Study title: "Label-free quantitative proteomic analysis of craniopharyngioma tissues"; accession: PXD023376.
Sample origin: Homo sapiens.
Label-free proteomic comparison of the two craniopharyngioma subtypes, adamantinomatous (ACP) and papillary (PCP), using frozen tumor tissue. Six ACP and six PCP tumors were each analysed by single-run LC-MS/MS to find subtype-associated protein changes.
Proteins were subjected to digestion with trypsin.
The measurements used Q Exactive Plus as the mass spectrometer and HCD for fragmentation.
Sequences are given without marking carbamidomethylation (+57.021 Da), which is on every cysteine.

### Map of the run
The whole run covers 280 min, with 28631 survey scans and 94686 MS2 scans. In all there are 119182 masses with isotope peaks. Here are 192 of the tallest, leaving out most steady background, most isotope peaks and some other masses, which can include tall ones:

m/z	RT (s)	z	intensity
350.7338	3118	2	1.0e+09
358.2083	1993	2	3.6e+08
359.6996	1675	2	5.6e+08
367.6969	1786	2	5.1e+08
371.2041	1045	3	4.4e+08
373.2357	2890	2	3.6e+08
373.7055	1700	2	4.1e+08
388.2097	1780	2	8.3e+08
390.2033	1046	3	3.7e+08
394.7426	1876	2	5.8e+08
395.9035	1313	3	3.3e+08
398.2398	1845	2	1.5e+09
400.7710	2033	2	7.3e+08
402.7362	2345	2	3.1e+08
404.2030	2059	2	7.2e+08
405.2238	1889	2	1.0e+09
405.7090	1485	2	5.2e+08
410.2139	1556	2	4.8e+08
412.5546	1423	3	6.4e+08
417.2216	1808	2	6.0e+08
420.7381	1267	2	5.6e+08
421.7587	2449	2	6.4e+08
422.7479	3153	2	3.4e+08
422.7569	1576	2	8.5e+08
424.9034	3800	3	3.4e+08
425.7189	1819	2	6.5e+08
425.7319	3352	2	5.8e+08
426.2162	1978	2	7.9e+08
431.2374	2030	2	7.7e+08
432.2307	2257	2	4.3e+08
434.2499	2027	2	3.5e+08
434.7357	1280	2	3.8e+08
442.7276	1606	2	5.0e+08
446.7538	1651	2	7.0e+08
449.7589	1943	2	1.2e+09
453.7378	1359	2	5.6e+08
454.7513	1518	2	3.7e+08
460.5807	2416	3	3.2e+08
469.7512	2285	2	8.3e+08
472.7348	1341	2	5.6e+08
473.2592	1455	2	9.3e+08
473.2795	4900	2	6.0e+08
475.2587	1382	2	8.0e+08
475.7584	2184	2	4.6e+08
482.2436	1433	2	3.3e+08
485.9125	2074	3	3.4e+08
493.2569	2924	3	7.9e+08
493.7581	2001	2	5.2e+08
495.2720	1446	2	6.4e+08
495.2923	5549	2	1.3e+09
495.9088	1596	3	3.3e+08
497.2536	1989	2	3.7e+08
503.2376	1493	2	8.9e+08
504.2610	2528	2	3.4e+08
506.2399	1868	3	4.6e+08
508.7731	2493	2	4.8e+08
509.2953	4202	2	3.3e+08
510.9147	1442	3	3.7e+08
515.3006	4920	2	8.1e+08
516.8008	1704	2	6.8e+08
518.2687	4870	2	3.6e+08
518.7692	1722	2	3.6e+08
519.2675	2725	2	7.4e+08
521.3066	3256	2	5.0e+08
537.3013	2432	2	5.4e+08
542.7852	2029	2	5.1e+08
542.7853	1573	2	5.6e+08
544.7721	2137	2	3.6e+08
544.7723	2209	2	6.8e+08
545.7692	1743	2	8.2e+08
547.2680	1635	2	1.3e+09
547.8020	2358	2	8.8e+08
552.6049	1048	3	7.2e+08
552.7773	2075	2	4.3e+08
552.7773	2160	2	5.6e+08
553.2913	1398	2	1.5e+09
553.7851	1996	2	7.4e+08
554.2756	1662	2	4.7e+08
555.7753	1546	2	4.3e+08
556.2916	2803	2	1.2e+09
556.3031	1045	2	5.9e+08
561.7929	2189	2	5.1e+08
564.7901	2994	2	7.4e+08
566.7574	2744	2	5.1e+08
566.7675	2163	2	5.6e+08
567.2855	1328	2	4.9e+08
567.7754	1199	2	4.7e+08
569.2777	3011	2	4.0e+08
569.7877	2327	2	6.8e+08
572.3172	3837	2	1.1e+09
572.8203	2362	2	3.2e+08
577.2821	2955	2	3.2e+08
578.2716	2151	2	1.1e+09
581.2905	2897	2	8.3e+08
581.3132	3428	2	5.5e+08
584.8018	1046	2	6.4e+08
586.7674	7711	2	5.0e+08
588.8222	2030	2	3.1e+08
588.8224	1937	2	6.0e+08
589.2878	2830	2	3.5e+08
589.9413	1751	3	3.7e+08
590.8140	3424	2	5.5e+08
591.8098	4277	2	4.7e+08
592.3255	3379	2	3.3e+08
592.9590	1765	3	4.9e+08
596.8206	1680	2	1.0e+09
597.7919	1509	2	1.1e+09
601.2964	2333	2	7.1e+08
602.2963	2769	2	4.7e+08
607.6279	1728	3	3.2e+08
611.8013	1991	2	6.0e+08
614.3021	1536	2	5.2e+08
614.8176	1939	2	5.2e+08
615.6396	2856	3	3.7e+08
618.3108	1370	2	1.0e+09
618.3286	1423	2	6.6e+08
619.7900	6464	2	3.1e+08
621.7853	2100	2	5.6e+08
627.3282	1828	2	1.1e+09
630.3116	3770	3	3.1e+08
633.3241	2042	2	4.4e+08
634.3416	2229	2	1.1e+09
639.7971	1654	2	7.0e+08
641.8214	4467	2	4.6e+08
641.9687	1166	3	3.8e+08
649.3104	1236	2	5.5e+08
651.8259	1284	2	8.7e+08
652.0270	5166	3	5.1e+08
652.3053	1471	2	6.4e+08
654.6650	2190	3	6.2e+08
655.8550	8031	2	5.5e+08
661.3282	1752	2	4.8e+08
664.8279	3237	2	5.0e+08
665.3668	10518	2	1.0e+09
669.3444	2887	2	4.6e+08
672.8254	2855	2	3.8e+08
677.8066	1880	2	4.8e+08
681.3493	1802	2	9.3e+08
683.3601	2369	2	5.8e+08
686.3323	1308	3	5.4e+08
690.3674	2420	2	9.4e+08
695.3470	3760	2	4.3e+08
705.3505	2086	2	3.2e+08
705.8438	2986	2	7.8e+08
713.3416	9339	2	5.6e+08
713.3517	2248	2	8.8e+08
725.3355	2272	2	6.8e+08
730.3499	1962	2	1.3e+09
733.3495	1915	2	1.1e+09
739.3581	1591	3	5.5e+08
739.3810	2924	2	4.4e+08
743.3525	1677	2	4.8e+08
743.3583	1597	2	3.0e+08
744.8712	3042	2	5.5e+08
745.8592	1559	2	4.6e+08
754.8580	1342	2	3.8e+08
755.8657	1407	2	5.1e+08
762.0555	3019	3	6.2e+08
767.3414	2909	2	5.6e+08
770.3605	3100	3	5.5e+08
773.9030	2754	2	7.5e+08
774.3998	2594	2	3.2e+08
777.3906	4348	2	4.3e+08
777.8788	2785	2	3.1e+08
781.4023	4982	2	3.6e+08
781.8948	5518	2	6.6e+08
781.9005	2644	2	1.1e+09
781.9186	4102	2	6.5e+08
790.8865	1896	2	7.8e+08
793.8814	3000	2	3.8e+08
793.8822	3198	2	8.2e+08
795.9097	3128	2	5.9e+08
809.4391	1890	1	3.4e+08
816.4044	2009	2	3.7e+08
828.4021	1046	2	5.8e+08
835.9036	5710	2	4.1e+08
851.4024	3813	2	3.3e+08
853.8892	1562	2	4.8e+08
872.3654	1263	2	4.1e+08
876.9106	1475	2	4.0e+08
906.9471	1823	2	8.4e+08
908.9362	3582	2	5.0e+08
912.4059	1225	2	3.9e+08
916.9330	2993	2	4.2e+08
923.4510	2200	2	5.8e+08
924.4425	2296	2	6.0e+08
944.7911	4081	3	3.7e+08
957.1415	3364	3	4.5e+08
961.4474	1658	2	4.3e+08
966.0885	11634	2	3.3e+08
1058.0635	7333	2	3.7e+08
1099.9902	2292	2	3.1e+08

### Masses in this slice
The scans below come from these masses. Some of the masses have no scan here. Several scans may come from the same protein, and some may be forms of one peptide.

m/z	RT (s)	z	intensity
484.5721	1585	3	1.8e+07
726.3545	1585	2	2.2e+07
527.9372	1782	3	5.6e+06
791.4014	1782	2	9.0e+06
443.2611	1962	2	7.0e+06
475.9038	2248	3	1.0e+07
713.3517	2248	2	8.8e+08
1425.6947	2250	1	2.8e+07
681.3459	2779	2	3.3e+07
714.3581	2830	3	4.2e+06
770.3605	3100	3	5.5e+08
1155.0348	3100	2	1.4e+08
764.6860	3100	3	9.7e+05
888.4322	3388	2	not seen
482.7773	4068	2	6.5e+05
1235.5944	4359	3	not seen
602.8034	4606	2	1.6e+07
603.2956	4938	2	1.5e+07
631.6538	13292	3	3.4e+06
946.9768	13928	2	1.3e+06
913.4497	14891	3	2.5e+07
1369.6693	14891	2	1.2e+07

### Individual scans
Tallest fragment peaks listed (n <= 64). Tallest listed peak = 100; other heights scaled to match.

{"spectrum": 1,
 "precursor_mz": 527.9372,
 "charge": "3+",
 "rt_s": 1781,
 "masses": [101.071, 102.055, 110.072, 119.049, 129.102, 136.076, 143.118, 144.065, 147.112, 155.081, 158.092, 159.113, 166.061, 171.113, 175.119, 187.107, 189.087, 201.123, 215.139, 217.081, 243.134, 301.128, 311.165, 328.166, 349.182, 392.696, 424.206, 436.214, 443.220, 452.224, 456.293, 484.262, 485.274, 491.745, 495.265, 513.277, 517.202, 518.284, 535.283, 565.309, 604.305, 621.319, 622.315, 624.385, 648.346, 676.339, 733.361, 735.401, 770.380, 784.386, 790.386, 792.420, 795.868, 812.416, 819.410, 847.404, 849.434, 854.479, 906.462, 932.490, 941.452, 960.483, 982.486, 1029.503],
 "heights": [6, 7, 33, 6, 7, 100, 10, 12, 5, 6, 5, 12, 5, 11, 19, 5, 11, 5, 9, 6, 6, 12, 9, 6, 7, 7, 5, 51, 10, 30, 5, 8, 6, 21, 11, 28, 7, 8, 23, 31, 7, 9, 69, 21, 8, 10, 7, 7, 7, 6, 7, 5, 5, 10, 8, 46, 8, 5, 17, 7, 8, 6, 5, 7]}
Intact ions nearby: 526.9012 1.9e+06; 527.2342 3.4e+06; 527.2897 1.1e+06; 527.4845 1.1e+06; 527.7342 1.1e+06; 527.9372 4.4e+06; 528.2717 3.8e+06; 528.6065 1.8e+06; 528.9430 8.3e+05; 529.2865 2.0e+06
Sequence: RAPSTYGGGLSVSSSR (99%)
From: Keratin, type I cytoskeletal 14 (KRT14, P02533) (or a close relative)
Labelled peaks: {"136.076": "imm Y", "143.118": "internal-GL-CO", "158.092": "y1-NH3", "159.113": "internal-SV-CO", "171.113": "internal-GL", "175.119": "y1", "187.107": "internal-SV", "189.087": "internal-ST", "201.123": "internal-LS", "349.182": "y3", "424.206": "b9++", "436.214": "y4", "452.224": "y14+++", "495.265": "b5-H2O", "513.277": "b5", "535.283": "y5", "604.305": "y6-H2O", "622.315": "y6", "648.346": "a6", "676.339": "b6", "733.361": "b7", "735.401": "y7", "790.386": "b8", "792.420": "y8", "819.410": "a9", "847.404": "b9", "849.434": "y9", "906.462": "y10", "932.490": "a10", "960.483": "b10", "1029.503": "b11-H2O"}

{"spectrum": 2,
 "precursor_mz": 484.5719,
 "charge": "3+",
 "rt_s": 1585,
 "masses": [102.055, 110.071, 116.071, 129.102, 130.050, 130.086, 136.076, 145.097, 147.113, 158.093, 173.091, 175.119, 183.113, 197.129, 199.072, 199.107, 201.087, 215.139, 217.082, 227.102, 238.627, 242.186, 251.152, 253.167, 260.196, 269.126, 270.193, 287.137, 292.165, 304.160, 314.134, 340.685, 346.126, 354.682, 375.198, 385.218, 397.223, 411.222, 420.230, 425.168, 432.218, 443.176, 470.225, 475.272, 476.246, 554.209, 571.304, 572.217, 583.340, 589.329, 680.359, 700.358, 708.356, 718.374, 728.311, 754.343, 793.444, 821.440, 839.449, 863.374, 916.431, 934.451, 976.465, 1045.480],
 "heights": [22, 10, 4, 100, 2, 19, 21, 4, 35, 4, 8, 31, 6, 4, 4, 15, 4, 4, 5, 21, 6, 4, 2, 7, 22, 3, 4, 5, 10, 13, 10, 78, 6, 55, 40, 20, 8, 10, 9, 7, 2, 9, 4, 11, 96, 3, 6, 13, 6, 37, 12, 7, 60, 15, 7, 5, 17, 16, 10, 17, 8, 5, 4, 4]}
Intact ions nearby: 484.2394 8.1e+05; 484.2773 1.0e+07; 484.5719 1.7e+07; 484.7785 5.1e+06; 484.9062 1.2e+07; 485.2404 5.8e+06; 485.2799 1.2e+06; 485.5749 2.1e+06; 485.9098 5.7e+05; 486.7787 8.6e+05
Sequence: YKPESEELTAER (99%)
From: Protein disulfide-isomerase (P4HB, P07237)
Labelled peaks: {"102.055": "imm E", "136.076": "imm Y", "158.093": "y1-NH3", "175.119": "y1", "238.627": "y4++", "287.137": "y2-NH3", "292.165": "b2", "304.160": "y2", "314.134": "internal-PES", "346.126": "internal-ESE", "375.198": "y3", "443.176": "internal-PESE", "476.246": "y4", "572.217": "internal-PESEE", "589.329": "y5", "700.358": "y6-H2O", "718.374": "y6", "863.374": "b7", "916.431": "y8-H2O", "934.451": "y8", "976.465": "b8", "1045.480": "y9-H2O"}

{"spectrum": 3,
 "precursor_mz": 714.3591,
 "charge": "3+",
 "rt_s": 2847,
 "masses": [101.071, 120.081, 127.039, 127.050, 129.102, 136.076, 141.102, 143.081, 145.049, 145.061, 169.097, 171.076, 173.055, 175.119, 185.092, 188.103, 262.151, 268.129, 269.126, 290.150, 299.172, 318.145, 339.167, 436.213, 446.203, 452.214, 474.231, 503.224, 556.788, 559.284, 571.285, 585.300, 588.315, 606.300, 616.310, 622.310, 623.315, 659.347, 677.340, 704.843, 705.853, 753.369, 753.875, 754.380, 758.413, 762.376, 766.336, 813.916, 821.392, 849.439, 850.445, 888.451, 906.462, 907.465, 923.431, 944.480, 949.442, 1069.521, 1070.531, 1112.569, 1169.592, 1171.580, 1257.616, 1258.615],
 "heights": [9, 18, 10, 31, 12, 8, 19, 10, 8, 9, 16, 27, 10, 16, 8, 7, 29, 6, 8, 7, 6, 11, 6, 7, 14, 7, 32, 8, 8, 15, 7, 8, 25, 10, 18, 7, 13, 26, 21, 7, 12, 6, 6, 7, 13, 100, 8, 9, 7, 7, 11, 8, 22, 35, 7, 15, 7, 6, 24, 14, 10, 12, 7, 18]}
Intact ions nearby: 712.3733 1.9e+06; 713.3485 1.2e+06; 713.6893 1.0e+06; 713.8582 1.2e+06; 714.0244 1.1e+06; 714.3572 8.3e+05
Sequence: GR(+28.03)GGGGGGFRGFSSGSAVVSGGSR (25%); GRGGGGGGFR(+28.03)GFSSGSAVVSGGSR (10%); something unlisted (65%)
From: Keratin, type II cytoskeletal 2 epidermal (KRT2, P35908) (or a close relative), if the peptide is right
Labelled peaks (first sequence): {"120.081": "imm F", "175.119": "y1", "262.151": "y2", "446.203": "y5-NH3", "705.853": "y15++", "944.480": "b11"}

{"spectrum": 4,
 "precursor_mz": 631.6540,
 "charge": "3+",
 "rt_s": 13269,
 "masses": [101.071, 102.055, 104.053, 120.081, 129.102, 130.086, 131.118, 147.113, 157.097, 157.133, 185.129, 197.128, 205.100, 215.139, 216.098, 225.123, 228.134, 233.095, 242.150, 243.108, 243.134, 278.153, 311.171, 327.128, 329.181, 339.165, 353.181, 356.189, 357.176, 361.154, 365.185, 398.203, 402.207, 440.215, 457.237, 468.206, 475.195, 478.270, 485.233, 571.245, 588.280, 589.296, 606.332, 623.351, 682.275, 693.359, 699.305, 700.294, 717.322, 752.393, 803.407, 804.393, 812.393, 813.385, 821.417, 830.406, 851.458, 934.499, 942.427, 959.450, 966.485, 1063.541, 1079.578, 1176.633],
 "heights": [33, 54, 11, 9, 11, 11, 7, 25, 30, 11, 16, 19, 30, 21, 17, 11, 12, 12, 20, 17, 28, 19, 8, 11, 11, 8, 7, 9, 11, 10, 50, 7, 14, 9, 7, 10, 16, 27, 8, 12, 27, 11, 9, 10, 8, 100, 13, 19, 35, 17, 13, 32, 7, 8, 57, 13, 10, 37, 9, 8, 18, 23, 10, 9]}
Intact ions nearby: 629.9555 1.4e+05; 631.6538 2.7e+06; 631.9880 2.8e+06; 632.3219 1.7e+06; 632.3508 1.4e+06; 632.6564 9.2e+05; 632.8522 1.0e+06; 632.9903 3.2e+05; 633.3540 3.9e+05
Sequence: TMQNLEIELQSQLSMK (99%)
From: Keratin, type I cytoskeletal 14 (KRT14, P02533) (or a close relative)
Labelled peaks: {"101.071": "imm Q", "102.055": "imm E", "104.053": "imm M", "129.102": "y1-H2O", "130.086": "y1-NH3", "147.113": "y1", "205.100": "a2", "215.139": "internal-LE-CO", "216.098": "internal-QS", "225.123": "internal-LE-H2O", "228.134": "internal-NL", "233.095": "b2", "242.150": "internal-LQ", "243.108": "internal-QN", "243.134": "internal-LE", "278.153": "y2", "311.171": "internal-LQS-H2O", "329.181": "internal-LQS", "339.165": "internal-NLE-H2O", "357.176": "internal-NLE", "361.154": "b3", "365.185": "y3", "402.207": "y7-H2O++", "457.237": "internal-LQSQ", "475.195": "b4", "478.270": "y4", "485.233": "internal-QNLE", "588.280": "b5", "589.296": "y5-NH3", "606.332": "y5", "693.359": "y6", "699.305": "b6-H2O", "700.294": "b6-NH3", "717.322": "b6", "803.407": "y7-H2O", "804.393": "y7-NH3", "812.393": "b7-H2O", "813.385": "b7-NH3", "821.417": "y7", "830.406": "b7", "934.499": "y8", "942.427": "b8-NH3", "959.450": "b8", "1063.541": "y9", "1176.633": "y10"}

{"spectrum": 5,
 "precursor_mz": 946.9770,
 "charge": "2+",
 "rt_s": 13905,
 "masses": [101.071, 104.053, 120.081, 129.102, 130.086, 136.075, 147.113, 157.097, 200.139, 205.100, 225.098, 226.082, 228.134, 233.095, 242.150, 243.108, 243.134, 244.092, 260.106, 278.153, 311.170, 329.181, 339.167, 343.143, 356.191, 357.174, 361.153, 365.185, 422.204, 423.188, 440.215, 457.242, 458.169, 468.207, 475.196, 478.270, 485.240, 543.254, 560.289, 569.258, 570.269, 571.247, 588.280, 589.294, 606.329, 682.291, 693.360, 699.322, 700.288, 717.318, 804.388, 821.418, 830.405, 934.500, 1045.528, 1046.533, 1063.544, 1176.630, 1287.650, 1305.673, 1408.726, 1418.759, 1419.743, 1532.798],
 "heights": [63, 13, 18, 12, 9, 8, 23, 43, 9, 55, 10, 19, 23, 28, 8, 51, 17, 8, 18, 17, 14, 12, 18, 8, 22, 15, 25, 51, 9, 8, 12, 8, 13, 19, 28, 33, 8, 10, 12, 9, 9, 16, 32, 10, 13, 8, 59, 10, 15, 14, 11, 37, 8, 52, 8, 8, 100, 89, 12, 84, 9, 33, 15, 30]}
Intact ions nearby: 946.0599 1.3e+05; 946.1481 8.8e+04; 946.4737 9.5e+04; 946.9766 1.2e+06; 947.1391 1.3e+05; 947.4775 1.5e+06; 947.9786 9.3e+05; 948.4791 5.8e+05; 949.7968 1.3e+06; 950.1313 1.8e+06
The same neutral mass as scan 4, at another charge, but 11 min later. The peaks in common include scan 4's y3, y4, y5, y6, y7, y8, y9 and y10.
Sequence: TMQNLEIELQSQLSMK (99%)
From: Keratin, type I cytoskeletal 14 (KRT14, P02533) (or a close relative)
Labelled peaks: {"101.071": "imm Q", "104.053": "imm M", "129.102": "y1-H2O", "130.086": "y1-NH3", "147.113": "y1", "200.139": "internal-NL-CO", "205.100": "a2", "228.134": "internal-NL", "233.095": "b2", "242.150": "internal-LQ", "243.108": "internal-QN", "243.134": "internal-LE", "260.106": "internal-MQ", "278.153": "y2", "311.170": "internal-LQS-H2O", "329.181": "internal-LQS", "339.167": "internal-NLE-H2O", "343.143": "b3-H2O", "356.191": "internal-QNL", "357.174": "internal-NLE", "361.153": "b3", "365.185": "y3", "457.242": "internal-LQSQ", "458.169": "b4-NH3", "475.196": "b4", "478.270": "y4", "560.289": "a5", "570.269": "b5-H2O", "588.280": "b5", "606.329": "y5", "693.360": "y6", "717.318": "b6", "804.388": "y7-NH3", "821.418": "y7", "830.405": "b7", "934.500": "y8", "1045.528": "y9-H2O", "1046.533": "y9-H2O M+1", "1063.544": "y9", "1176.630": "y10", "1305.673": "y11", "1418.759": "y12", "1532.798": "y13"}

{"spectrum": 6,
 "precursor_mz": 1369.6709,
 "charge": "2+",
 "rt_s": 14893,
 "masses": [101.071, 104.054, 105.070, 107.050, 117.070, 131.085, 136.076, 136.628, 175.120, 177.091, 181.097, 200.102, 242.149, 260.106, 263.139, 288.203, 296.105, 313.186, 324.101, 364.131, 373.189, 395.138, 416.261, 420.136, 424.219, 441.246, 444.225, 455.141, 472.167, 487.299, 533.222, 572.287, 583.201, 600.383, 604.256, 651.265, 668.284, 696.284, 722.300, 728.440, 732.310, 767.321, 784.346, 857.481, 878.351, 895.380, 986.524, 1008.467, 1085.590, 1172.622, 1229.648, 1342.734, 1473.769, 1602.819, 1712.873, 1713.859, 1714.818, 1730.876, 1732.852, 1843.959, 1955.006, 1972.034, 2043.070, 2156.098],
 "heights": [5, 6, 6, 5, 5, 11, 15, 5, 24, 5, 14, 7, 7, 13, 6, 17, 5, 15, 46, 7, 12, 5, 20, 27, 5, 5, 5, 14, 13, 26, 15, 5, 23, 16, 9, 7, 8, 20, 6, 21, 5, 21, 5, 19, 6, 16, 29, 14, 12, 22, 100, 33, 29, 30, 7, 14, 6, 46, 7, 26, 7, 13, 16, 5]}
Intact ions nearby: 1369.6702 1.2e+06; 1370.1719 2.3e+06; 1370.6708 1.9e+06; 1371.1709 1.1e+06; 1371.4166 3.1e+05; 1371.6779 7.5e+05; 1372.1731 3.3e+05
Sequence: YCMQLAQIQEMIGSVEEQLAQLR (99%)
From: Keratin, type I cytoskeletal 14 (KRT14, P02533) (or a close relative)
Labelled peaks: {"101.071": "imm Q", "104.054": "imm M", "136.076": "imm Y", "175.120": "y1", "200.102": "internal-AQ", "242.149": "internal-QL", "260.106": "internal-MQ", "288.203": "y2", "296.105": "a2", "313.186": "internal-QLA", "324.101": "b2", "373.189": "internal-MQL", "416.261": "y3", "420.136": "internal-CMQ", "441.246": "internal-QLAQ", "444.225": "internal-MQLA", "455.141": "b3", "487.299": "y4", "533.222": "internal-CMQL", "583.201": "b4", "600.383": "y5", "696.284": "b5", "728.440": "y6", "767.321": "b6", "857.481": "y7", "878.351": "b7-NH3", "895.380": "b7", "986.524": "y8", "1008.467": "b8", "1085.590": "y9", "1172.622": "y10", "1229.648": "y11", "1342.734": "y12", "1473.769": "y13", "1602.819": "y14", "1712.873": "y15-H2O", "1713.859": "y15-NH3", "1730.876": "y15", "1843.959": "y16", "1955.006": "y17-NH3", "1972.034": "y17", "2043.070": "y18"}

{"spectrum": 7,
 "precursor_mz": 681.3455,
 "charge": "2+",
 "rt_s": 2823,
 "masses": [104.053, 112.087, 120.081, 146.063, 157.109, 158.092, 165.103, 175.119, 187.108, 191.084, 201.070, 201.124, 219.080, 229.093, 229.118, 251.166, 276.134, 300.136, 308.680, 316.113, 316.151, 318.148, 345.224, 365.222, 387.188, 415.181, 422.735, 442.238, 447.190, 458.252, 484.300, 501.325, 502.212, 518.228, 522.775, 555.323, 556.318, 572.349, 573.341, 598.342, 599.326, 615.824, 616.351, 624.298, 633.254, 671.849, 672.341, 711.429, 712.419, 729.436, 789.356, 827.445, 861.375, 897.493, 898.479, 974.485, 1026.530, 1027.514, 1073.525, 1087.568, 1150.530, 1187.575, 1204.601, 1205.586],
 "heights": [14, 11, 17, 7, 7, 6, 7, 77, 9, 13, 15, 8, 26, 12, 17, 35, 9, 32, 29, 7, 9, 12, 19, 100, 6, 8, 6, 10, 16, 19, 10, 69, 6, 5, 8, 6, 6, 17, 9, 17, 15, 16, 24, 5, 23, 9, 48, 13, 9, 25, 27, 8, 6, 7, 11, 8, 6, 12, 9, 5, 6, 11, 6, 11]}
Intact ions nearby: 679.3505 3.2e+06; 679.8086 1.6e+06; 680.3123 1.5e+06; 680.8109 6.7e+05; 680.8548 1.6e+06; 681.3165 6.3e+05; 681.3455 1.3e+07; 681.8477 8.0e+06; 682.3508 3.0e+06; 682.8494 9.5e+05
Sequence: MSVEADIN(+0.98)GLRR (99%)
From: Keratin, type I cytoskeletal 14 (KRT14, P02533) (or a close relative)
Labelled peaks: {"104.053": "imm M", "112.087": "imm R-NH3", "157.109": "y1-H2O", "158.092": "y1-NH3", "175.119": "y1", "187.108": "internal-SV", "191.084": "a2", "201.070": "b2-H2O", "201.124": "internal-VE-CO", "219.080": "b2", "229.118": "internal-VE", "300.136": "b3-H2O", "316.113": "internal-EAD", "316.151": "internal-SVE", "318.148": "b3", "365.222": "y6++", "387.188": "internal-SVEA", "415.181": "internal-VEAD", "422.735": "y7++", "442.238": "internal-N(+0.98)GLR", "447.190": "b4", "458.252": "y8++", "484.300": "y4-NH3", "501.325": "y4", "518.228": "b5", "522.775": "y9++", "599.326": "y5-NH3", "615.824": "y11++", "616.351": "y5", "633.254": "b6", "672.341": "precursor-H2O++", "729.436": "y6", "897.493": "y8-H2O", "898.479": "y8-NH3", "1026.530": "y9-H2O", "1027.514": "y9-NH3", "1187.575": "b11"}

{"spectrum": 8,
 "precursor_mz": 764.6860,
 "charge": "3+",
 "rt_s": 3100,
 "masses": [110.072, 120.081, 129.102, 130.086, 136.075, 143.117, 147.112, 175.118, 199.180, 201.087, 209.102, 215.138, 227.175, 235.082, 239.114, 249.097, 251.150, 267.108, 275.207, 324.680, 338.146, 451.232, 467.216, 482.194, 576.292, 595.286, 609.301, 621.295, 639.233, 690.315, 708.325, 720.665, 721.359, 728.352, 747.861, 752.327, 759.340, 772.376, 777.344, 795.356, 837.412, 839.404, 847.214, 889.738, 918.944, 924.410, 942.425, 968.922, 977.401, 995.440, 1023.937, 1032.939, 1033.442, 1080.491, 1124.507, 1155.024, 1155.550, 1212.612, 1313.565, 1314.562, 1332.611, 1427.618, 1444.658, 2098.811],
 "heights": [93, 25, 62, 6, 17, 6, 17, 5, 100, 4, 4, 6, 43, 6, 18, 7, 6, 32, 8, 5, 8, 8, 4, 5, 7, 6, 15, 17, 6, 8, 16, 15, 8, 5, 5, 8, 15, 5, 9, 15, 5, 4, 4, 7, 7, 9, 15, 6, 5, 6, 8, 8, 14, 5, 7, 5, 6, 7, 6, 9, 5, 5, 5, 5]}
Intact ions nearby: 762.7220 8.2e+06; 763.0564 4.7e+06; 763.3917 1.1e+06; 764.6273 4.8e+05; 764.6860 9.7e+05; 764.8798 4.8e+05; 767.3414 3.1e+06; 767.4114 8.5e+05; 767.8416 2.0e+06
Sequence: LLEGEDAHLSSSQ(-17.03)FSSGSQSSR (30%); something unlisted (70%)
From: Keratin, type I cytoskeletal 14 (KRT14, P02533) (or a close relative), if the peptide is right
Labelled peaks: {"110.072": "imm H", "120.081": "imm F", "175.118": "y1", "199.180": "a2", "209.102": "internal-AH", "227.175": "b2", "251.150": "internal-HL", "621.295": "y6", "690.315": "y7-H2O", "708.325": "y7", "728.352": "b7", "777.344": "y8-H2O", "795.356": "y8", "924.410": "y9-H2O", "942.425": "y9", "968.922": "y19++", "1033.442": "y20++", "1314.562": "y13", "1332.611": "b13-H2O", "1427.618": "y14"}

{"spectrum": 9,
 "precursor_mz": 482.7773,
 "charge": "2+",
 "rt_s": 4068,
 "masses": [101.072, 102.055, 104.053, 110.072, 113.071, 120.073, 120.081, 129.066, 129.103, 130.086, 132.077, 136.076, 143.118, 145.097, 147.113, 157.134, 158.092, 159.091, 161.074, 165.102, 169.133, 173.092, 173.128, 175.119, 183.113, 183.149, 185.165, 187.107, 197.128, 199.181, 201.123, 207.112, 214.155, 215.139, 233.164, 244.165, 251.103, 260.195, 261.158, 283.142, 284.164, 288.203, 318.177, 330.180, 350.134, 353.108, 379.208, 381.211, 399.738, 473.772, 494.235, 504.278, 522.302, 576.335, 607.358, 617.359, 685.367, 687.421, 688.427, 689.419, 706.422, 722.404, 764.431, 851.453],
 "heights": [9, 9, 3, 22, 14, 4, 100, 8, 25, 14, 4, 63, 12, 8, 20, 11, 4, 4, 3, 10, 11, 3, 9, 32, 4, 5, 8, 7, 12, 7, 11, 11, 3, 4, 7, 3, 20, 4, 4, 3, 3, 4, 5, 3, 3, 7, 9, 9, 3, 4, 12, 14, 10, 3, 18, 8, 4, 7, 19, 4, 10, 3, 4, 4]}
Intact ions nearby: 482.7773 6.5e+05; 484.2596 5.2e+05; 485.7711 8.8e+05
Sequence: LSFISVGNK (99%)
From: Unconventional myosin-VI (MYO6, Q9UM54)
Labelled peaks: {"120.081": "imm F", "129.103": "y1-H2O", "130.086": "y1-NH3", "147.113": "y1", "173.128": "a2", "183.113": "b2-H2O", "201.123": "b2", "261.158": "y2", "318.177": "y3", "330.180": "b3-H2O", "473.772": "precursor-H2O++", "504.278": "y5", "617.359": "y6", "764.431": "y7", "851.453": "y8"}

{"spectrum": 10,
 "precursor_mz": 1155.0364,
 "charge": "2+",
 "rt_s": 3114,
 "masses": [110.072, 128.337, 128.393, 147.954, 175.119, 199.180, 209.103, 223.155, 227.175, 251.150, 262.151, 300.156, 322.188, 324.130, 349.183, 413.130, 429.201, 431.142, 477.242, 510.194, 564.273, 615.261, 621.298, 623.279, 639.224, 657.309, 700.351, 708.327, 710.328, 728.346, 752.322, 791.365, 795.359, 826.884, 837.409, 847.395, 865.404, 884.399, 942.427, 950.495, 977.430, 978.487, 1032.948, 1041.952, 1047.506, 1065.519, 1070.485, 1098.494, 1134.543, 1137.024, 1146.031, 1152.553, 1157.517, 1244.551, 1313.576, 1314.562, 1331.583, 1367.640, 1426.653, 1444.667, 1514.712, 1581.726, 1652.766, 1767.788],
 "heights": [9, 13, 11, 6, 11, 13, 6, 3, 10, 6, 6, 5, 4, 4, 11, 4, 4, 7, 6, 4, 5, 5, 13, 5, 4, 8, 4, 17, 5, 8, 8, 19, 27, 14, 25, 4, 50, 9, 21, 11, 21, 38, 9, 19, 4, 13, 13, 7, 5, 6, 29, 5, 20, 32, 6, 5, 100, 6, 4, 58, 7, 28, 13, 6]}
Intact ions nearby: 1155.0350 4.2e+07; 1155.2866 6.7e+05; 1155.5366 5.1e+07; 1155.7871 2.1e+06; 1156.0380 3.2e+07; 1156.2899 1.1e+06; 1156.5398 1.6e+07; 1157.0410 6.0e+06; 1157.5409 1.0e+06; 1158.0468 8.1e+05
Sequence: LLEGEDAHLSSSQFSSGSQSSR (99%)
From: Keratin, type I cytoskeletal 14 (KRT14, P02533) (or a close relative)
Labelled peaks: {"110.072": "imm H", "175.119": "y1", "199.180": "a2", "209.103": "internal-AH", "223.155": "internal-HL-CO", "227.175": "b2", "251.150": "internal-HL", "262.151": "y2", "300.156": "internal-LEG", "322.188": "internal-AHL", "324.130": "internal-DAH", "349.183": "y3", "429.201": "internal-LEGE", "431.142": "internal-EGED", "477.242": "y4", "564.273": "y5", "621.298": "y6", "657.309": "b6", "700.351": "a7", "708.327": "y7", "710.328": "b7-H2O", "728.346": "b7", "791.365": "y15++", "795.359": "y8", "826.884": "y16++", "837.409": "a8", "847.395": "b8-H2O", "865.404": "b8", "884.399": "y17++", "942.427": "y9", "950.495": "a9", "977.430": "y19++", "978.487": "b9", "1032.948": "y20-H2O++", "1041.952": "y20++", "1047.506": "b10-H2O", "1065.519": "b10", "1070.485": "y10", "1098.494": "y21++", "1134.543": "b11-H2O", "1146.031": "precursor-H2O++", "1152.553": "b11", "1157.517": "y11", "1244.551": "y12", "1313.576": "y13-H2O", "1314.562": "y13-NH3", "1331.583": "y13", "1367.640": "b13", "1426.653": "y14-H2O", "1444.667": "y14", "1514.712": "b14", "1581.726": "y15", "1652.766": "y16", "1767.788": "y17"}

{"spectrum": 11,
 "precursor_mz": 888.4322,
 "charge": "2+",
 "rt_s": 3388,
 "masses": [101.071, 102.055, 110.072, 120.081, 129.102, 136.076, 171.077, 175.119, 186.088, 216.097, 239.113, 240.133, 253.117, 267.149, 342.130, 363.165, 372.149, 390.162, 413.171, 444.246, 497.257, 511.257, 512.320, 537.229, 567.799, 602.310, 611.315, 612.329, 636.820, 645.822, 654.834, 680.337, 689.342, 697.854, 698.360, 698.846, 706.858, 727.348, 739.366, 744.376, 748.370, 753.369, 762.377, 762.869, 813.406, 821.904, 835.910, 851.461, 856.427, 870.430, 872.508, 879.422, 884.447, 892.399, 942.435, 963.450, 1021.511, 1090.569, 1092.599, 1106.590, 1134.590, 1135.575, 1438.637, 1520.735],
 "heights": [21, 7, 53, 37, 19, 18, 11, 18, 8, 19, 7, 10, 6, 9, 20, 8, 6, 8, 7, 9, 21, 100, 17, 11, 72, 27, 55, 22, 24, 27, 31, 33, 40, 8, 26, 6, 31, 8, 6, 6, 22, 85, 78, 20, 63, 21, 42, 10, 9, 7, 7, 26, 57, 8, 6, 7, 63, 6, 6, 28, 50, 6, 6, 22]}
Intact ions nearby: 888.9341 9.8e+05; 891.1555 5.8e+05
Sequence: RLLEGEDAHLSSSQFS (99%)
From: Keratin, type I cytoskeletal 14 (KRT14, P02533) (or a close relative)
Labelled peaks: {"101.071": "imm Q", "102.055": "imm E", "110.072": "imm H", "120.081": "imm F", "216.097": "internal-SQ", "253.117": "y2", "363.165": "y3-H2O", "390.162": "internal-SSSQ", "511.257": "b9++", "512.320": "b4", "537.229": "y5-H2O", "567.799": "b10++", "602.310": "b11-H2O++", "611.315": "b11++", "645.822": "b12-H2O++", "654.834": "b12++", "689.342": "b13-H2O++", "753.369": "b14-H2O++", "762.377": "b14++", "813.406": "b7", "835.910": "b15++", "879.422": "precursor-H2O++", "884.447": "b8", "963.450": "y9", "1021.511": "b9", "1106.590": "a10", "1134.590": "b10"}

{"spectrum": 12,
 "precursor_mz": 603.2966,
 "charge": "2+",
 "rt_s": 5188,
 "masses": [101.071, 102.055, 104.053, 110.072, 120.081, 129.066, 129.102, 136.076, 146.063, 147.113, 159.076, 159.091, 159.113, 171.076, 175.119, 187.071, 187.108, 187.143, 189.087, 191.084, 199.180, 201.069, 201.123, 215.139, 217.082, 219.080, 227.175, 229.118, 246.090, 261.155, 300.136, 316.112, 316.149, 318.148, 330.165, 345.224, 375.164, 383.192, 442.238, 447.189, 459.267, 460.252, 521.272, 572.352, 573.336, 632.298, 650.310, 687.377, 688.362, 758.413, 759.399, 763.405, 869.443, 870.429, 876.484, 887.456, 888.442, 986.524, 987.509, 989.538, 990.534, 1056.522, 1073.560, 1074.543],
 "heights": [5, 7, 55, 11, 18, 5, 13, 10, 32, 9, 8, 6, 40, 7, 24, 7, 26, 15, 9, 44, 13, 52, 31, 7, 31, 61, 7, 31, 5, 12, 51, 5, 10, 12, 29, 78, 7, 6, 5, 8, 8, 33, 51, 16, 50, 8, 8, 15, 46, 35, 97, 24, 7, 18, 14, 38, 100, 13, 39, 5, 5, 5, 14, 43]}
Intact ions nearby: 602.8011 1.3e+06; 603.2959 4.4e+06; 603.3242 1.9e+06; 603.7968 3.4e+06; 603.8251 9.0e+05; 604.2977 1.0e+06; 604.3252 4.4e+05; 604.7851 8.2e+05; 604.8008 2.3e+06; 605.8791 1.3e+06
Compared with scan 7, this peptide measures about 156.10 Da lighter. Recurring here: that scan's b2, b3, b4 and y1. Moved by the same mass: scan 7's y4 to 345.224 (y3 here), y5 to 460.252 (y4 here), y6 to 573.336 (y5 here).
Sequence: MSVEADIN(+0.98)GLR (98%)
From: Keratin, type I cytoskeletal 14 (KRT14, P02533) (or a close relative)
Labelled peaks: {"102.055": "imm E", "104.053": "imm M", "159.076": "internal-AD-CO", "159.113": "internal-SV-CO", "175.119": "y1", "187.071": "internal-AD", "187.108": "internal-SV", "191.084": "a2", "201.069": "b2-H2O", "201.123": "internal-VE-CO", "219.080": "b2", "229.118": "internal-VE", "300.136": "b3-H2O", "316.112": "internal-EAD", "316.149": "internal-SVE", "318.148": "b3", "345.224": "y3", "442.238": "y4-H2O", "447.189": "b4", "460.252": "y4", "573.336": "y5", "688.362": "y6", "759.399": "y7", "870.429": "y8-H2O", "888.442": "y8", "987.509": "y9", "1056.522": "y10-H2O", "1074.543": "y10"}

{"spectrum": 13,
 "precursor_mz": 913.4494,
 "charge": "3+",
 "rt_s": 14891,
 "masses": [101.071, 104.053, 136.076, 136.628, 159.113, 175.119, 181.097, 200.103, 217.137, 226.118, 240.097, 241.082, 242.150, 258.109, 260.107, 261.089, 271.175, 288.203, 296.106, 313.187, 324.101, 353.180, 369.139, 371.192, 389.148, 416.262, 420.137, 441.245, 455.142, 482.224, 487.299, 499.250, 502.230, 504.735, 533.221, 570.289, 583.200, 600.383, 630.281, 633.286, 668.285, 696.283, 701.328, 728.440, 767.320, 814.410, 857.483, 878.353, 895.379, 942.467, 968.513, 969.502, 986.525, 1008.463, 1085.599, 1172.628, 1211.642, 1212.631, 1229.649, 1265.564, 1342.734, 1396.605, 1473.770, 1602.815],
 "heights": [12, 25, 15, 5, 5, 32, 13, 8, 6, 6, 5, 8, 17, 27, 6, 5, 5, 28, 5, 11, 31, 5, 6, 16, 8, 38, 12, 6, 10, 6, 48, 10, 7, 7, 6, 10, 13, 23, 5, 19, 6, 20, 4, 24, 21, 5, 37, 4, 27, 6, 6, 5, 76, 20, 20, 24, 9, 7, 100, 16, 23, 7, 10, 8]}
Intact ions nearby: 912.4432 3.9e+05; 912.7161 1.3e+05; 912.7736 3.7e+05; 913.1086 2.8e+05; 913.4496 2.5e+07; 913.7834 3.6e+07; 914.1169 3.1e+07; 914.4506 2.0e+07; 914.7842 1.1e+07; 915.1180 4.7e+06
The same neutral mass as scan 6, in a different charge state and at about the same time. The peaks in common include scan 6's y7, y8, y9, y10, y11, y12, y13 and y14.
Sequence: YCMQLAQIQEMIGSVEEQLAQLR (99%)
From: Keratin, type I cytoskeletal 14 (KRT14, P02533) (or a close relative)
Labelled peaks: {"101.071": "imm Q", "104.053": "imm M", "136.076": "imm Y", "175.119": "y1", "200.103": "internal-AQ", "240.097": "internal-QE-H2O", "242.150": "internal-QL", "258.109": "internal-QE", "260.107": "internal-MQ", "261.089": "internal-EM", "271.175": "y2-NH3", "288.203": "y2", "296.106": "a2", "313.187": "internal-QLA", "324.101": "b2", "353.180": "internal-IQE-H2O", "371.192": "internal-IQE", "389.148": "internal-QEM", "416.262": "y3", "420.137": "internal-CMQ", "441.245": "internal-QLAQ", "455.142": "b3", "487.299": "y4", "499.250": "internal-QIQE", "502.230": "internal-IQEM", "533.221": "internal-CMQL", "583.200": "b4", "600.383": "y5", "668.285": "a5", "696.283": "b5", "728.440": "y6", "767.320": "b6", "857.483": "y7", "878.353": "b7-NH3", "895.379": "b7", "968.513": "y8-H2O", "969.502": "y8-NH3", "986.525": "y8", "1008.463": "b8", "1085.599": "y9", "1172.628": "y10", "1211.642": "y11-H2O", "1212.631": "y11-NH3", "1229.649": "y11", "1265.564": "b10", "1342.734": "y12", "1396.605": "b11", "1473.770": "y13", "1602.815": "y14"}

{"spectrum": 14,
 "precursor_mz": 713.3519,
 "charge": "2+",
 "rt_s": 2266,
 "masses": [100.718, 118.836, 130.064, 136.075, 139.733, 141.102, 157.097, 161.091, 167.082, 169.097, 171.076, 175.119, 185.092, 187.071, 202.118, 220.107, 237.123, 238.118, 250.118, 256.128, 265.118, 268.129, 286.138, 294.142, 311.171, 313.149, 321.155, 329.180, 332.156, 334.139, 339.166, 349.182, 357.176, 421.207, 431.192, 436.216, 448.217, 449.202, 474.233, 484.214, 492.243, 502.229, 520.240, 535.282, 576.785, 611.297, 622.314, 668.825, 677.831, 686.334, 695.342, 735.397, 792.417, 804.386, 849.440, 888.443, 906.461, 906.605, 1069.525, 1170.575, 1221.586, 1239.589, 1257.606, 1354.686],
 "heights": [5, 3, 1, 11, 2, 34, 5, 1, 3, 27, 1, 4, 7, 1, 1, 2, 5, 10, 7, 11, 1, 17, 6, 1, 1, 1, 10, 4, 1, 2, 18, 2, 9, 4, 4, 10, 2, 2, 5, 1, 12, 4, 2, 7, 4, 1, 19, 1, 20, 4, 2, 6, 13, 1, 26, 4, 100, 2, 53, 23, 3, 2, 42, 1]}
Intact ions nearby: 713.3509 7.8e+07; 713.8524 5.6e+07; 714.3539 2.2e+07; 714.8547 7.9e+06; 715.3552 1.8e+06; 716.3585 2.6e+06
Relative to scan 1, this peptide measures about 156.10 Da lighter. The peaks in common include scan 1's y3, y4, y5, y6, y7, y8, y9 and y10. Moved by the same mass: scan 1's b5 to 357.176 (b4 here), b6 to 520.240 (b5 here), b10 to 804.386 (b9 here).
Sequence: APSTYGGGLSVSSSR (99%)
From: Keratin, type I cytoskeletal 14 (KRT14, P02533) (or a close relative)
Labelled peaks: {"136.075": "imm Y", "141.102": "a2", "157.097": "internal-PS-CO", "167.082": "internal-PS-H2O", "169.097": "b2", "175.119": "y1", "185.092": "internal-PS", "237.123": "internal-TY-CO", "238.118": "b3-H2O", "256.128": "b3", "265.118": "internal-TY", "268.129": "internal-PST-H2O", "286.138": "internal-PST", "329.180": "a4", "332.156": "y3-NH3", "339.166": "b4-H2O", "349.182": "y3", "357.176": "b4", "436.216": "y4", "449.202": "internal-PSTY", "492.243": "a5", "502.229": "b5-H2O", "520.240": "b5", "535.282": "y5", "576.785": "y12-H2O++", "622.314": "y6", "668.825": "y14-H2O++", "677.831": "y14++", "735.397": "y7", "792.417": "y8", "804.386": "b9", "849.440": "y9", "888.443": "y10-H2O", "906.461": "y10", "1069.525": "y11", "1170.575": "y12", "1239.589": "y13-H2O", "1257.606": "y13"}

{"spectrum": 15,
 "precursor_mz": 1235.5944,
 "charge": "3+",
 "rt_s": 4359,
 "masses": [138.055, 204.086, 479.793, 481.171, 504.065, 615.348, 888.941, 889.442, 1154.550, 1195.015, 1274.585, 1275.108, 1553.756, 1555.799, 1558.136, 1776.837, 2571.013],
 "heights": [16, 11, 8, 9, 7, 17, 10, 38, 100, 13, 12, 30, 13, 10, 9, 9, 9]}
Sequence: DAWAVRHFIEQGINVCLCQSYAKNM(+15.99)GLYGER with an M+3 precursor (45%); something unlisted (55%)
From: Aspartate aminotransferase, mitochondrial (GOT2, P00505), if the peptide is right
Labelled peaks: {"1154.550": "y10", "1274.585": "b21++"}

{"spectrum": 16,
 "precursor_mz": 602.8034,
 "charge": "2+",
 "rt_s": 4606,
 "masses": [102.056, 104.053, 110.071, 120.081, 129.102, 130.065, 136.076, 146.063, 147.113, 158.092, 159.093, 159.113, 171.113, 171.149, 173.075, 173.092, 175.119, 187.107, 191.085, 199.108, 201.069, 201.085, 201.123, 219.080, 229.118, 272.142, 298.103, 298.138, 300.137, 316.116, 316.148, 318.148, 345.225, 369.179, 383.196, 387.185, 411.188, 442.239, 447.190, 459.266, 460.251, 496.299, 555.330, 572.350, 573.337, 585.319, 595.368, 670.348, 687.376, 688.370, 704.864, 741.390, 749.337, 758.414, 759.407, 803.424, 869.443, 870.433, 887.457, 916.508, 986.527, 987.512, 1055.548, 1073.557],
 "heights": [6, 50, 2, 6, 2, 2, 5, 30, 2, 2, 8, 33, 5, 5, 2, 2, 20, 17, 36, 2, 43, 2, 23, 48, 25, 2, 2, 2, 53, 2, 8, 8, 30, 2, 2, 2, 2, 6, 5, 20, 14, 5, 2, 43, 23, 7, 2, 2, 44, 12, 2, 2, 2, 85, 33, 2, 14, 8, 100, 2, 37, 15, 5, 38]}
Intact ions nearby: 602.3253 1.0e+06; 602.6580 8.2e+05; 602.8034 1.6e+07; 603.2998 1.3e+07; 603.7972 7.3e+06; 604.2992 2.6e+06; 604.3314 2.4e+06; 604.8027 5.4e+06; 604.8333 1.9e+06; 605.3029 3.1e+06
Relative to scan 12, the neutral mass is about 0.99 Da lighter. Recurring here: that scan's b2, b3, b4, y1 and y3. Moved by the same mass: that scan's y4 to 459.266, y5 to 572.350, y6 to 687.376, y7 to 758.414, y8 to 887.457.
Sequence: MSVEADINGLR (99%)
From: Keratin, type I cytoskeletal 14 (KRT14, P02533) (or a close relative)
Labelled peaks: {"102.056": "imm E", "104.053": "imm M", "158.092": "y1-NH3", "159.113": "internal-SV-CO", "171.113": "internal-GL", "173.092": "internal-EA-CO", "175.119": "y1", "187.107": "internal-SV", "191.085": "a2", "201.069": "b2-H2O", "201.085": "internal-EA", "201.123": "internal-VE-CO", "219.080": "b2", "229.118": "internal-VE", "298.103": "internal-EAD-H2O", "298.138": "internal-SVE-H2O", "300.137": "b3-H2O", "316.116": "internal-EAD", "316.148": "internal-SVE", "318.148": "b3", "345.225": "y3", "387.185": "internal-SVEA", "442.239": "y4-NH3", "447.190": "b4", "459.266": "y4", "555.330": "y5-NH3", "572.350": "y5", "670.348": "y6-NH3", "687.376": "y6", "741.390": "y7-NH3", "758.414": "y7", "869.443": "y8-H2O", "870.433": "y8-NH3", "887.457": "y8", "986.527": "y9", "1055.548": "y10-H2O", "1073.557": "y10"}

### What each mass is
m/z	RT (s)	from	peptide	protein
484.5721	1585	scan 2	YKPESEELTAER	P4HB
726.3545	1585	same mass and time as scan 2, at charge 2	YKPESEELTAER	P4HB
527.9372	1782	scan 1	RAPSTYGGGLSVSSSR	KRT14 (or a close relative)
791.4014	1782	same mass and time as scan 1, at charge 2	RAPSTYGGGLSVSSSR	KRT14 (or a close relative)
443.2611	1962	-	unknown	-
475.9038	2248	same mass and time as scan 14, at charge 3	APSTYGGGLSVSSSR	KRT14 (or a close relative)
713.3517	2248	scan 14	APSTYGGGLSVSSSR	KRT14 (or a close relative)
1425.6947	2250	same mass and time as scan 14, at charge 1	APSTYGGGLSVSSSR	KRT14 (or a close relative)
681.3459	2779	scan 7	MSVEADIN(+0.98)GLRR	KRT14 (or a close relative)
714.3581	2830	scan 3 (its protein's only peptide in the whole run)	GR(+28.03)GGGGGGFRGFSSGSAVVSGGSR (only a guess)	KRT2 (or a close relative), if the peptide is right (rests on one peptide)
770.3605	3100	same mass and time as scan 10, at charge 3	LLEGEDAHLSSSQFSSGSQSSR	KRT14 (or a close relative)
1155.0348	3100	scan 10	LLEGEDAHLSSSQFSSGSQSSR	KRT14 (or a close relative)
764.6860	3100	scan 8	LLEGEDAHLSSSQ(-17.03)FSSGSQSSR (only a guess)	KRT14 (or a close relative), if the peptide is right
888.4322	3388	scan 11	RLLEGEDAHLSSSQFS	KRT14 (or a close relative)
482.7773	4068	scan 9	LSFISVGNK	MYO6
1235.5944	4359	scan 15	DAWAVRHFIEQGINVCLCQSYAKNM(+15.99)GLYGER with an M+3 precursor (only a guess)	GOT2, if the peptide is right
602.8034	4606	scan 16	MSVEADINGLR	KRT14 (or a close relative)
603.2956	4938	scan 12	MSVEADIN(+0.98)GLR	KRT14 (or a close relative)
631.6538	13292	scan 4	TMQNLEIELQSQLSMK	KRT14 (or a close relative)
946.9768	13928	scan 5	TMQNLEIELQSQLSMK	KRT14 (or a close relative)
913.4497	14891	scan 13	YCMQLAQIQEMIGSVEEQLAQLR	KRT14 (or a close relative)
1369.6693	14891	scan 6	YCMQLAQIQEMIGSVEEQLAQLR	KRT14 (or a close relative)

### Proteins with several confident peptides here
- Scans 1, 4, 5, 6, 7, 10, 11, 12, 13, 14 and 16: 8 peptides of Keratin, type I cytoskeletal 14 (KRT14, P02533). These scans cover residues 41-56, 212-223, 337-352, 366-388 and 417-439 of its 472 residues. 2 of the peptides could also come from a close relative. Scan 8 may belong here too.